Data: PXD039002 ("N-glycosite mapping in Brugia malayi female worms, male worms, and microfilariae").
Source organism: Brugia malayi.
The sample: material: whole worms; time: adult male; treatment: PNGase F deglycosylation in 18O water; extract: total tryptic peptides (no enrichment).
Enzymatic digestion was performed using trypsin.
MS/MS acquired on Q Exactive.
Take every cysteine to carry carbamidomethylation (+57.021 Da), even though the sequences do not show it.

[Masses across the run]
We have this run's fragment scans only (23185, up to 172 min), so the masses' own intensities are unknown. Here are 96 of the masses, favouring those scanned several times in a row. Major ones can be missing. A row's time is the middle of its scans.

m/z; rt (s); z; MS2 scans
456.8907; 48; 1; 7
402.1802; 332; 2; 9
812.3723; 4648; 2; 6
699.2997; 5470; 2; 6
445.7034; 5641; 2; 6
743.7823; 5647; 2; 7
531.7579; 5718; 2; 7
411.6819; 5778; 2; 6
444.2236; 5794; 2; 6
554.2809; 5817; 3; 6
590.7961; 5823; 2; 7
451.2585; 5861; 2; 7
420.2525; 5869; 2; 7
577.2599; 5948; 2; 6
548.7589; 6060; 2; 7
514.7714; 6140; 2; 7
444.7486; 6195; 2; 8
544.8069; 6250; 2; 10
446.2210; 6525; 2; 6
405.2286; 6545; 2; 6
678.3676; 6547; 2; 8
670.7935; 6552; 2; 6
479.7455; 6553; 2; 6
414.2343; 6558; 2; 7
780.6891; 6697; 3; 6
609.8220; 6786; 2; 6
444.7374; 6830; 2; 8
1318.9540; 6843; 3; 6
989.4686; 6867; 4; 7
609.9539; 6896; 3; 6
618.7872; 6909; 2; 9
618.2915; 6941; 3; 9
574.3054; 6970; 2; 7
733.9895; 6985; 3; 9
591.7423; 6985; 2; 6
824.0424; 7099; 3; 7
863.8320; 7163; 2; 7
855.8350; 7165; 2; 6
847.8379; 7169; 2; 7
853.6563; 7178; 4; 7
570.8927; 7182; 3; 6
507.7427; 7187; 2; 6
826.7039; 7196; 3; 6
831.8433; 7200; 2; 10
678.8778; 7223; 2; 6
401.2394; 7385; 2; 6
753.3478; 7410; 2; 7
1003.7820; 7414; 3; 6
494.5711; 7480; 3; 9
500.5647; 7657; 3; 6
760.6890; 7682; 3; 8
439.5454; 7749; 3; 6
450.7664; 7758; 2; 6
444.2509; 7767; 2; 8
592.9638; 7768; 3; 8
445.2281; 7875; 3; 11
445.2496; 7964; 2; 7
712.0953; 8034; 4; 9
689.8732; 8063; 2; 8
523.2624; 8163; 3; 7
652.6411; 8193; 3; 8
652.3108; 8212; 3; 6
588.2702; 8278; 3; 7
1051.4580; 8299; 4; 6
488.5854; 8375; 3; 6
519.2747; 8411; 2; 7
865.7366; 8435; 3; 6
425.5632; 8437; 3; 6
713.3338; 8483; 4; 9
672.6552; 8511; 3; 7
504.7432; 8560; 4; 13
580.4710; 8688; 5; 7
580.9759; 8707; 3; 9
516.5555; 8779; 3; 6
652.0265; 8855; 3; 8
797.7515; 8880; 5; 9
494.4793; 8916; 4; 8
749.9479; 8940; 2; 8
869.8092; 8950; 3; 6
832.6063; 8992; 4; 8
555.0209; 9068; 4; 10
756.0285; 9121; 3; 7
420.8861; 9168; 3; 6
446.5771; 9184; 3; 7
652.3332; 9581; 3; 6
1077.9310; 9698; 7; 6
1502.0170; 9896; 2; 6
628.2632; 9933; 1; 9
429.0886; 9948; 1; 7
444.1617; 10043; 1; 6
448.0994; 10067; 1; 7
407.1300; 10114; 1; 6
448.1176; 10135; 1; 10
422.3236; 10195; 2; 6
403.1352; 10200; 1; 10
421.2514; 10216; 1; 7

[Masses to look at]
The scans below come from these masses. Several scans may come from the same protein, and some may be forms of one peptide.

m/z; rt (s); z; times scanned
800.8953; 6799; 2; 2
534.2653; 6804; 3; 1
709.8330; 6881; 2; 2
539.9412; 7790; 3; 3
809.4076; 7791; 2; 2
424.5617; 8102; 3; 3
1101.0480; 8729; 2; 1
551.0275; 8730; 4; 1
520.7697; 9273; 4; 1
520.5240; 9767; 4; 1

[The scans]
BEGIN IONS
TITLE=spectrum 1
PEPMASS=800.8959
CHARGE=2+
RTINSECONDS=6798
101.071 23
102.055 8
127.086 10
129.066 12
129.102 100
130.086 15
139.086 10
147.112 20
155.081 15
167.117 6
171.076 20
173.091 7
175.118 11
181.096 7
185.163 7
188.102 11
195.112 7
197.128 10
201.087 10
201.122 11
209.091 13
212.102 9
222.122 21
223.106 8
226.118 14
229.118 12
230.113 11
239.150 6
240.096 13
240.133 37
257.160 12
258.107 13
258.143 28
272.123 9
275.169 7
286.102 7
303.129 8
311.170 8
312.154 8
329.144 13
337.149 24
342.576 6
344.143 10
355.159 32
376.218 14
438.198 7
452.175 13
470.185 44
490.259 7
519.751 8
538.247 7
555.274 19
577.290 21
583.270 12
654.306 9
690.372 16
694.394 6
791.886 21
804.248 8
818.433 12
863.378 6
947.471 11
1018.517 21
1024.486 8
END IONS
Putative IDs:
1) [-17.0265]-QKDDLAEQLSNTQK | 99%
Source protein: BMA-MYO-3 (Bma-myo-3, A0A1P6BIP7)
Peak annotations:
y1	147.112
y2	275.169
y3	376.218
y4	490.259
y5	577.290
y6	690.372
y7	818.433
y8	947.471
y9	1018.517
b2	240.133
b3	355.159
b4	470.185
b5	583.270
b6	654.306
b9	1024.486
y1-H2O	129.102
y1-NH3	130.086
y2-H2O	257.160
y2-NH3	258.143
b2-H2O	222.122
b2-NH3	223.106
b3-H2O	337.149
b4-H2O	452.175
a5	555.274
precursor-H2O++	791.886
AE-CO internal	173.091
AE internal	201.087
LS internal	201.122
TQ-H2O internal	212.102
DL internal	229.118
TQ internal	230.113
EQ-H2O internal	240.096
EQ internal	258.107
SNT internal	303.129
AEQ internal	329.144
DDL internal	344.143
imm Q	101.071
imm E	102.055

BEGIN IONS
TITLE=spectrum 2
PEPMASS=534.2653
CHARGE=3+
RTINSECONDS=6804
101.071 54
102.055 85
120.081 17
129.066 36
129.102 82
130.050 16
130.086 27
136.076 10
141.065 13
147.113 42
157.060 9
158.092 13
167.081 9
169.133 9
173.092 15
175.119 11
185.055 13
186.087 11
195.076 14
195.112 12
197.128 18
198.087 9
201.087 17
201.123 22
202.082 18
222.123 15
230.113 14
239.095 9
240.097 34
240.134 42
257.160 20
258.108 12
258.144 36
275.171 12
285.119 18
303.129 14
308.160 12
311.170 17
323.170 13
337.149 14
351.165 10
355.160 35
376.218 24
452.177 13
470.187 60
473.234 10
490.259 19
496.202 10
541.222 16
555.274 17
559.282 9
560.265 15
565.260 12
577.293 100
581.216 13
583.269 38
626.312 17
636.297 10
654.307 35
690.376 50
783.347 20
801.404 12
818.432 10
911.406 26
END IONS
Same neutral mass as scan 1, at another charge and at about the same time. Shared peaks include scan 1's b6, y1, y2, y3, y4, y5, y6 and y7.
Putative IDs:
1) [-17.0265]-QKDDLAEQLSNTQK | 99%
Source protein: BMA-MYO-3 (Bma-myo-3, A0A1P6BIP7)
Peak annotations:
y1	147.113
y2	275.171
y3	376.218
y4	490.259
y5	577.293
y6	690.376
y7	818.432
b2	240.134
b3	355.160
b4	470.187
b5	583.269
b6	654.307
b7	783.347
b8	911.406
y1-H2O	129.102
y1-NH3	130.086
y2-H2O	257.160
y2-NH3	258.144
y4-NH3	473.234
y5-H2O	559.282
y5-NH3	560.265
y7-NH3	801.404
b2-H2O	222.123
b3-H2O	337.149
b4-H2O	452.177
b5-H2O	565.260
b6-H2O	636.297
a5	555.274
a6	626.312
AE-CO internal	173.092
AE internal	201.087
LS internal	201.123
SN internal	202.082
TQ internal	230.113
EQ-H2O internal	240.097
EQ internal	258.108
SNT-H2O internal	285.119
SNT internal	303.129
imm Q	101.071
imm E	102.055

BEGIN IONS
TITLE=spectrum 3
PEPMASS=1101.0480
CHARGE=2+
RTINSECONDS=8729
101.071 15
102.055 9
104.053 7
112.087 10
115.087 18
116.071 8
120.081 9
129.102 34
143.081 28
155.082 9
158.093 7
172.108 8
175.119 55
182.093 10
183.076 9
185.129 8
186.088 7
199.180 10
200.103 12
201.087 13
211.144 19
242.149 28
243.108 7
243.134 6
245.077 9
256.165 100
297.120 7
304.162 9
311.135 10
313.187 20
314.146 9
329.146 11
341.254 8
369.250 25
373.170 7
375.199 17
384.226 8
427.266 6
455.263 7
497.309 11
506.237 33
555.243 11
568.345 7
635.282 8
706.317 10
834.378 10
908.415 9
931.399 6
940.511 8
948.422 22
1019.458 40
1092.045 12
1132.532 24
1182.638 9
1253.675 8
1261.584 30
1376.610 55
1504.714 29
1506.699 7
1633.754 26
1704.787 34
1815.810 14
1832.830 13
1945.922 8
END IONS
Putative IDs:
1) AAILQAEKDELANQAEMAER | 99%
Source protein: BMA-MYO-3 (Bma-myo-3, A0A1P6BIP7)
Peak annotations:
y1	175.119
y2	304.162
y3	375.199
y4	506.237
y5	635.282
y6	706.317
y7	834.378
y8	948.422
y9	1019.458
y10	1132.532
y11	1261.584
y12	1376.610
y13	1504.714
y14	1633.754
y15	1704.787
y16	1832.830
y17	1945.922
b2	143.081
b3	256.165
b4	369.250
b5	497.309
b6	568.345
b9	940.511
b11	1182.638
b12	1253.675
y1-NH3	158.093
y8-NH3	931.399
y16-NH3	1815.810
y16-NH3++	908.415
a2	115.087
a4	341.254
precursor-H2O++	1092.045
QA-CO internal	172.108
AE-H2O internal	183.076
AI internal	185.129
AN internal	186.088
QA internal	200.103
AE internal	201.087
LQ internal	242.149
NQ internal	243.108
EL internal	243.134
DE internal	245.077
QAE-H2O internal	311.135
LQA internal	313.187
ANQ internal	314.146
QAE internal	329.146
EKD internal	373.170
imm Q	101.071
imm E	102.055
imm M	104.053
imm R-NH3	112.087

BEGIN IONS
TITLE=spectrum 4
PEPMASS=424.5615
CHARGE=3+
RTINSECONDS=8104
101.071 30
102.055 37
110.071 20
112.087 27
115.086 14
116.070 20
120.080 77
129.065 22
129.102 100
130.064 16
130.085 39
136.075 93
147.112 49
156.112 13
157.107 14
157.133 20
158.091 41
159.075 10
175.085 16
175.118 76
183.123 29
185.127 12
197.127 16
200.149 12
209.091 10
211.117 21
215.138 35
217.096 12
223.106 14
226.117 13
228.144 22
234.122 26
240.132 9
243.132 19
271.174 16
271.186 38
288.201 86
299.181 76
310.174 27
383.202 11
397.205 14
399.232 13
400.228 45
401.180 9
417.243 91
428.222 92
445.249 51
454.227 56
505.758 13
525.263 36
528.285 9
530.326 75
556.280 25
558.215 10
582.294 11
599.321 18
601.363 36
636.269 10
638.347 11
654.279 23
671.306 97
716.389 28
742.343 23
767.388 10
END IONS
Putative IDs:
1) RAAEQDAIELR | 99%
Source protein: BMA-MYO-3 (Bma-myo-3, A0A1P6BIP7)
Peak annotations:
y1	175.118
y2	288.201
y3	417.243
y4	530.326
y5	601.363
y6	716.389
b2	228.144
b3	299.181
b4	428.222
b5	556.280
b6	671.306
b7	742.343
y1-H2O	157.107
y1-NH3	158.091
y2-NH3	271.174
y3-H2O	399.232
b2-NH3	211.117
b6-NH3	654.279
a2	200.149
a3	271.186
a4	400.228
a5	528.285
AI-CO internal	157.133
AI internal	185.127
IE-CO internal	215.138
IE internal	243.132
imm Q	101.071
imm E	102.055
imm R-NH3	112.087
Probably mixed in: NFDKELAGSYK (3+, m/z 424.55): y1 147.112, y2 310.174, y3 397.205, y4 454.227, y5 525.263, y6 638.347, y7 767.388

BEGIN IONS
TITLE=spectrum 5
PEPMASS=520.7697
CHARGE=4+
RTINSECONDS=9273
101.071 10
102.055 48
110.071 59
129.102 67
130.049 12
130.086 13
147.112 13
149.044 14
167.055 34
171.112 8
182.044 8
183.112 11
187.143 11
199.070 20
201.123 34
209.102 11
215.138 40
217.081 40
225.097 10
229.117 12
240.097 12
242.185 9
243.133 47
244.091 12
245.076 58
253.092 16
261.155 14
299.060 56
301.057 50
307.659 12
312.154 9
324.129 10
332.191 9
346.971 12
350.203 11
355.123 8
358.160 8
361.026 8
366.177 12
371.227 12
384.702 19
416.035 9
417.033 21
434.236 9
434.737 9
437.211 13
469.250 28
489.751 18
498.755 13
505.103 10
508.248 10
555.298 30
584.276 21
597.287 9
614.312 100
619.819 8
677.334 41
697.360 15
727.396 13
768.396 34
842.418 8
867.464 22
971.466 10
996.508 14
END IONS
Putative IDs:
1) KLEQDIN[+0.9840]ELEVALDHANK | 99%
Source protein: BMA-MYO-3 (Bma-myo-3, A0A1P6BIP7)
Peak annotations:
y1	147.112
y2	261.155
y3	332.191
y4	469.250
y5	584.276
y6	697.360
y7	768.396
y7++	384.702
y8	867.464
y8++	434.236
y9	996.508
y9++	498.755
y10++	555.298
y11++	619.819
y12++	677.334
b2	242.185
b3	371.227
b5	614.312
b5++	307.659
b6	727.396
b7	842.418
b8	971.466
y1-H2O	129.102
y1-NH3	130.086
y9-H2O++	489.751
b5-NH3	597.287
VA internal	171.112
DI-CO internal	201.123
HA internal	209.102
LE-CO internal	215.138
N[+0.9840]E-CO internal	217.081
DH-CO internal	225.097
DI internal	229.117
LE internal	243.133
QD internal	244.091
N[+0.9840]E internal	245.076
DH internal	253.092
DHA internal	324.129
IN[+0.9840]E internal	358.160
LDH internal	366.177
ALDH internal	437.211
imm Q	101.071
imm E	102.055
imm H	110.071
y8++ 13C	434.737

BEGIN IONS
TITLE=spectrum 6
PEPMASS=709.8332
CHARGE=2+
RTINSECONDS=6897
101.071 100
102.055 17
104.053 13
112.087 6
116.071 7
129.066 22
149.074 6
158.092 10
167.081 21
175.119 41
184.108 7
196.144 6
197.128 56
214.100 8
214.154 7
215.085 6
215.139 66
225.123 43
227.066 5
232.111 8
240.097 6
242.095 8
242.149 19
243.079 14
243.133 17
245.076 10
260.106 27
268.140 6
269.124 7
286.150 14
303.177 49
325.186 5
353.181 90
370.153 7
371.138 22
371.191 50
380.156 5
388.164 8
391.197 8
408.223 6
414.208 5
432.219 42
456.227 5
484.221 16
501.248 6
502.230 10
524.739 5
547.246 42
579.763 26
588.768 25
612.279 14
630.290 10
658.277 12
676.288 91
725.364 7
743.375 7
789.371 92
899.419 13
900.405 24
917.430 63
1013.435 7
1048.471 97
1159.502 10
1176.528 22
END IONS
Putative IDs:
1) ELQMQIEDEQR | 99%
Source protein: BMA-MYO-3 (Bma-myo-3, A0A1P6BIP7)
Peak annotations:
y1	175.119
y2	303.177
y3	432.219
y4	547.246
y5	676.288
y6	789.371
y7	917.430
y8	1048.471
y8++	524.739
y9	1176.528
y9++	588.768
b2	243.133
b3	371.191
b4	502.230
b5	630.290
b6	743.375
y1-NH3	158.092
y2-NH3	286.150
y3-H2O	414.208
y5-H2O	658.277
y7-H2O	899.419
y7-NH3	900.405
y9-NH3	1159.502
y9-H2O++	579.763
b2-H2O	225.123
b3-H2O	353.181
b4-H2O	484.221
b5-H2O	612.279
b6-H2O	725.364
a1	102.055
a2	215.139
LQ-CO internal	214.154
ED-H2O internal	227.066
QM-CO internal	232.111
LQ internal	242.149
ED internal	245.076
QM internal	260.106
QMQ internal	388.164
LQMQ internal	501.248
imm Q	101.071
imm M	104.053
imm R-NH3	112.087

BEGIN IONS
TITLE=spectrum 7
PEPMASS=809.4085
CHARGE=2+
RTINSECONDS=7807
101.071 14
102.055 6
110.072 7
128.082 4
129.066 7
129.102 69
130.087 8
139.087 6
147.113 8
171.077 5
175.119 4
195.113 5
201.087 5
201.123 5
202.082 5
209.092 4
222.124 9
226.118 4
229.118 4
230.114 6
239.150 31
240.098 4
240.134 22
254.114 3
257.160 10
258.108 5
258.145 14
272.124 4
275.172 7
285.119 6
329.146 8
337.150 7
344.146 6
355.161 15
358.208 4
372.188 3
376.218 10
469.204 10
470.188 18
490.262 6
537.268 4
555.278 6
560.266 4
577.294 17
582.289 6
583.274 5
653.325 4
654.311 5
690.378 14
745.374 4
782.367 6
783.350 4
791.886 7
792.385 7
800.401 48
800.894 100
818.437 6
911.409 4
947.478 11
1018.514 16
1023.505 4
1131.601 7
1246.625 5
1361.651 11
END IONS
Against scan 1, the neutral mass is about 17.03 Da heavier. Recurring here: scan 1's y2, y3, y4, y5, y6, y7, y8 and y9. Moved by the same mass: that scan's b2 to 257.160, b3 to 372.188.
Putative IDs:
1) QKDDLAEQLSNTQK | 99%
Source protein: BMA-MYO-3 (Bma-myo-3, A0A1P6BIP7)
Peak annotations:
y1	147.113
y2	275.172
y3	376.218
y4	490.262
y5	577.294
y6	690.378
y7	818.437
y8	947.478
y9	1018.514
y10	1131.601
y11	1246.625
y12	1361.651
y13++	745.374
b2	257.160
b3	372.188
y1-H2O	129.102
y1-NH3	130.087
y2-NH3	258.145
y3-H2O	358.208
y5-NH3	560.266
b2-H2O	239.150
b2-NH3	240.134
b3-NH3	355.161
b4-H2O	469.204
b4-NH3	470.188
b5-H2O	582.289
b5-NH3	583.274
b6-H2O	653.325
b6-NH3	654.311
b7-H2O	782.367
b7-NH3	783.350
b8-NH3	911.409
b9-H2O	1023.505
a1	101.071
precursor-H2O++	800.401
precursor-NH3++	800.894
AE internal	201.087
LS internal	201.123
SN internal	202.082
DL internal	229.118
TQ internal	230.114
EQ-H2O internal	240.098
EQ internal	258.108
AEQ internal	329.146
DDL internal	344.146
imm E	102.055

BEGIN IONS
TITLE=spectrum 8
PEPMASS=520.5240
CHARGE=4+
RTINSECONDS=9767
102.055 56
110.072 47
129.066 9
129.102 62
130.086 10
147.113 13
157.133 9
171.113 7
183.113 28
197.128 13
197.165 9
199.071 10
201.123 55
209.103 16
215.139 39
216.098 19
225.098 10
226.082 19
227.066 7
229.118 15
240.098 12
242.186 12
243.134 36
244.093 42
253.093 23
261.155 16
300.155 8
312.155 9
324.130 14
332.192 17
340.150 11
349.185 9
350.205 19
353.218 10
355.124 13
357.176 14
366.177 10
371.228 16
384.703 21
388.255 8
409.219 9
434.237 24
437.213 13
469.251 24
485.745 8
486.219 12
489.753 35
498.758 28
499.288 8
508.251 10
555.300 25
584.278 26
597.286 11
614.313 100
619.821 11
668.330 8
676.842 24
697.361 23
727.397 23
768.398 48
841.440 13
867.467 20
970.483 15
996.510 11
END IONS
Relative to scan 5, this peptide measures about 0.98 Da lighter. Shared peaks include scan 5's y7, y7++, y8, y8++, y9, y9++, y10++ and y11++. Shifted by that mass, divided by the ion's charge: that scan's b7 to 841.440, b8 to 970.483, y12++ to 676.842.
Putative IDs:
1) KLEQDINELEVALDHANK | 99%
Source protein: BMA-MYO-3 (Bma-myo-3, A0A1P6BIP7)
Peak annotations:
y1	147.113
y2	261.155
y3	332.192
y4	469.251
y5	584.278
y6	697.361
y6++	349.185
y7	768.398
y7++	384.703
y8	867.467
y8++	434.237
y9	996.510
y9++	498.758
y10++	555.300
y11++	619.821
y12++	676.842
b2	242.186
b3	371.228
b4	499.288
b5	614.313
b6	727.397
b7	841.440
b8	970.483
b8++	485.745
y1-H2O	129.102
y1-NH3	130.086
y9-H2O++	489.753
y12-NH3++	668.330
b3-H2O	353.218
b5-NH3	597.286
VA internal	171.113
DI-CO internal	201.123
HA internal	209.103
LE-CO internal	215.139
QD-CO internal	216.098
DH-CO internal	225.098
DI internal	229.118
LE internal	243.134
QD internal	244.093
DH internal	253.093
EVA internal	300.155
DHA internal	324.130
QDI internal	357.176
LDH internal	366.177
ALDH internal	437.213
LEQD internal	486.219
imm E	102.055
imm H	110.072

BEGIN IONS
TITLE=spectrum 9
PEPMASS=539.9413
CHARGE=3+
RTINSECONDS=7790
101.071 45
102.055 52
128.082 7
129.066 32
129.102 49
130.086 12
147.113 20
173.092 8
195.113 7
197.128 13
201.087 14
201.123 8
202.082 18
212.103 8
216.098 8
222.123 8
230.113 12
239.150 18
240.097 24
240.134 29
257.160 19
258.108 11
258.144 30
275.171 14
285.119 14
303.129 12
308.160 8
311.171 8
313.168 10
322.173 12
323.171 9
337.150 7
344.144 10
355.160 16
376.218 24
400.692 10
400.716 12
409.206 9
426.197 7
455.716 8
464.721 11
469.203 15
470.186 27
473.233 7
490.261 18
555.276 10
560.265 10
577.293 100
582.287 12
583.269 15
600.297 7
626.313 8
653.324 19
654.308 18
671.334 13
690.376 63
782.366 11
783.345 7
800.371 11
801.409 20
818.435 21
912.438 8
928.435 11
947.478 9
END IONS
Same neutral mass as scan 7, in a different charge state and at about the same time. Recurring here: scan 7's y1, y2, y3, y4, y5, y6, y7 and y8.
Putative IDs:
1) QKDDLAEQLSNTQK | 99%
Source protein: BMA-MYO-3 (Bma-myo-3, A0A1P6BIP7)
Peak annotations:
y1	147.113
y2	275.171
y3	376.218
y4	490.261
y5	577.293
y6	690.376
y7	818.435
y8	947.478
b2	257.160
b5	600.297
b6	671.334
b7	800.371
b7++	400.692
b8	928.435
b8++	464.721
y1-H2O	129.102
y1-NH3	130.086
y2-NH3	258.144
y4-NH3	473.233
y5-NH3	560.265
y7-NH3	801.409
y7-H2O++	400.716
b2-H2O	239.150
b2-NH3	240.134
b3-NH3	355.160
b4-H2O	469.203
b4-NH3	470.186
b5-H2O	582.287
b5-NH3	583.269
b6-H2O	653.324
b6-NH3	654.308
b7-H2O	782.366
b7-NH3	783.345
b8-H2O++	455.716
a1	101.071
AE-CO internal	173.092
AE internal	201.087
LS internal	201.123
SN internal	202.082
TQ-H2O internal	212.103
NT internal	216.098
TQ internal	230.113
EQ-H2O internal	240.097
EQ internal	258.108
SNT-H2O internal	285.119
SNT internal	303.129
DDL internal	344.144
imm E	102.055

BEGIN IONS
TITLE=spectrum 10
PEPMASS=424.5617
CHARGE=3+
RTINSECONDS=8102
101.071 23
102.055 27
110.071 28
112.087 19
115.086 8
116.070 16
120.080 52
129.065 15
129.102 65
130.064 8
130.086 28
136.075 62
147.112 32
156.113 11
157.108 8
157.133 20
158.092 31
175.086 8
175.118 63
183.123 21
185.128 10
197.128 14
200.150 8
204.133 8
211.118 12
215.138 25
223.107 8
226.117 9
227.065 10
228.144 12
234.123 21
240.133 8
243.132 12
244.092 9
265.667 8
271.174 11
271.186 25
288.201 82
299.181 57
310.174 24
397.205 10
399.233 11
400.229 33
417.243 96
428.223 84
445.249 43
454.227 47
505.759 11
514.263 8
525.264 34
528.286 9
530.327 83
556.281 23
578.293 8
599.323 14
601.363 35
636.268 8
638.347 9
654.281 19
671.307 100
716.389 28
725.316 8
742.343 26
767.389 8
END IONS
Same precursor as scan 4 and at about the same time. Recurring here: that scan's b6, b7, y1, y2, y3, y4, y5 and y6.
Putative IDs:
1) RAAEQDAIELR | 99%
Source protein: BMA-MYO-3 (Bma-myo-3, A0A1P6BIP7)
Peak annotations:
y1	175.118
y2	288.201
y3	417.243
y4	530.327
y4++	265.667
y5	601.363
y6	716.389
b2	228.144
b3	299.181
b4	428.223
b5	556.281
b6	671.307
b7	742.343
y1-H2O	157.108
y1-NH3	158.092
y2-NH3	271.174
y3-H2O	399.233
b2-NH3	211.118
b6-NH3	654.281
b7-NH3	725.316
a2	200.150
a3	271.186
a4	400.229
a5	528.286
AI-CO internal	157.133
AI internal	185.128
IE-CO internal	215.138
IE internal	243.132
QD internal	244.092
imm Q	101.071
imm E	102.055
imm R-NH3	112.087
Probably mixed in: NFDKELAGSYK (3+, m/z 424.55): y1 147.112, y2 310.174, y3 397.205, y4 454.227, y5 525.264, y6 638.347, y7 767.389

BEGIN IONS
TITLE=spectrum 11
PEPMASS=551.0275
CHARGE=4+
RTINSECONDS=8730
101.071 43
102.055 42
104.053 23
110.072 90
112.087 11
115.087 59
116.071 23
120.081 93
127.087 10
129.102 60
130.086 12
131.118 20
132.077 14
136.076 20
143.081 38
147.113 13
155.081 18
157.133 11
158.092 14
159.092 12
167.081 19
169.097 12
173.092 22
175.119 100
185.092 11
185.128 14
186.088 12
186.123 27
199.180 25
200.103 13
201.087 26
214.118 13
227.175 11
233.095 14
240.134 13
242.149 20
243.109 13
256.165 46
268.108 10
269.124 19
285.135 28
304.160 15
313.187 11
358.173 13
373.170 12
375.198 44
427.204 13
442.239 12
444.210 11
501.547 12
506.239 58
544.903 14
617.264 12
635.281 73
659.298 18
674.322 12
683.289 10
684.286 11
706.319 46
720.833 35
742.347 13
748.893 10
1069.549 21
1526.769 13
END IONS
Same neutral mass as scan 3, in a different charge state and at about the same time. The peaks in common include scan 3's b2, b3, y1, y2, y3, y4, y5 and y6.
Putative IDs:
1) AAILQAEKDELANQAEMAER | 90%
Source protein: BMA-MYO-3 (Bma-myo-3, A0A1P6BIP7)
Peak annotations:
y1	175.119
y2	304.160
y3	375.198
y4	506.239
y5	635.281
y6	706.319
b2	143.081
b3	256.165
b10	1069.549
y1-NH3	158.092
y3-NH3	358.173
a2	115.087
LQA internal	313.187
EKD internal	373.170
AEKD internal	444.210
imm Q	101.071
imm E	102.055
imm M	104.053
imm R-NH3	112.087

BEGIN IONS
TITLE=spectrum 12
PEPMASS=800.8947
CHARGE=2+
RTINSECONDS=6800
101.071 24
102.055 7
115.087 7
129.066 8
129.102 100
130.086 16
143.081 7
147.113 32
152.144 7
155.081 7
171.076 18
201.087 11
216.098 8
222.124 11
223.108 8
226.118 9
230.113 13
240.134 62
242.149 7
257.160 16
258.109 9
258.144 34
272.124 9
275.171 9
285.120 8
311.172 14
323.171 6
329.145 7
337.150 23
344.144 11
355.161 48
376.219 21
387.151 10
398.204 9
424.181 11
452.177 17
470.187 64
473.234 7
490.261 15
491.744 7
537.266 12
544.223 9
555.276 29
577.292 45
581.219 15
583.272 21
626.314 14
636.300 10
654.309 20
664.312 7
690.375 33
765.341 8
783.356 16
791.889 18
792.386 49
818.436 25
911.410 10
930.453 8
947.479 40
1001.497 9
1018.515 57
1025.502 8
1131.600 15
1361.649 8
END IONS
The same neutral mass as scan 2, in a different charge state and at about the same time. The peaks in common include scan 2's b8, y1, y2, y3, y4, y5, y6 and y7.
Putative IDs:
1) [-17.0265]-QKDDLAEQLSNTQK | 99%
Source protein: BMA-MYO-3 (Bma-myo-3, A0A1P6BIP7)
Peak annotations:
y1	147.113
y2	275.171
y3	376.219
y4	490.261
y5	577.292
y6	690.375
y7	818.436
y8	947.479
y9	1018.515
y10	1131.600
y12	1361.649
b2	240.134
b3	355.161
b4	470.187
b5	583.272
b6	654.309
b7	783.356
b8	911.410
y1-H2O	129.102
y1-NH3	130.086
y2-H2O	257.160
y2-NH3	258.144
y4-NH3	473.234
y8-NH3	930.453
y9-NH3	1001.497
b2-H2O	222.124
b2-NH3	223.108
b3-H2O	337.150
b4-H2O	452.177
b6-H2O	636.300
b7-H2O	765.341
a5	555.276
a6	626.314
precursor-H2O++	791.889
precursor-NH3++	792.386
AE internal	201.087
NT internal	216.098
TQ internal	230.113
QL internal	242.149
EQ internal	258.109
AEQ internal	329.145
DDL internal	344.144
imm Q	101.071
imm E	102.055

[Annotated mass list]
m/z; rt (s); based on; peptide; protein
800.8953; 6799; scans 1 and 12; [-17.0265]-QKDDLAEQLSNTQK; Bma-myo-3
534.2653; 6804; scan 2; [-17.0265]-QKDDLAEQLSNTQK; Bma-myo-3
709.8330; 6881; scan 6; ELQMQIEDEQR; Bma-myo-3
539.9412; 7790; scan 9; QKDDLAEQLSNTQK; Bma-myo-3
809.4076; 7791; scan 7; QKDDLAEQLSNTQK; Bma-myo-3
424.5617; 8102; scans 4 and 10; RAAEQDAIELR; Bma-myo-3
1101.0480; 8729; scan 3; AAILQAEKDELANQAEMAER; Bma-myo-3
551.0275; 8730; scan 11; AAILQAEKDELANQAEMAER; Bma-myo-3
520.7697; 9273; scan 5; KLEQDIN[+0.9840]ELEVALDHANK; Bma-myo-3
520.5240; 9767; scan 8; KLEQDINELEVALDHANK; Bma-myo-3

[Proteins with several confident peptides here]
- Scans 1, 2, 3, 4, 5, 6, 7, 8, 9, 10, 11 and 12: 5 peptides of BMA-MYO-3 (Bma-myo-3, A0A1P6BIP7). These scans cover residues 1631-1648, 1666-1690, 1692-1711 and 1714-1724 of its 1965 residues.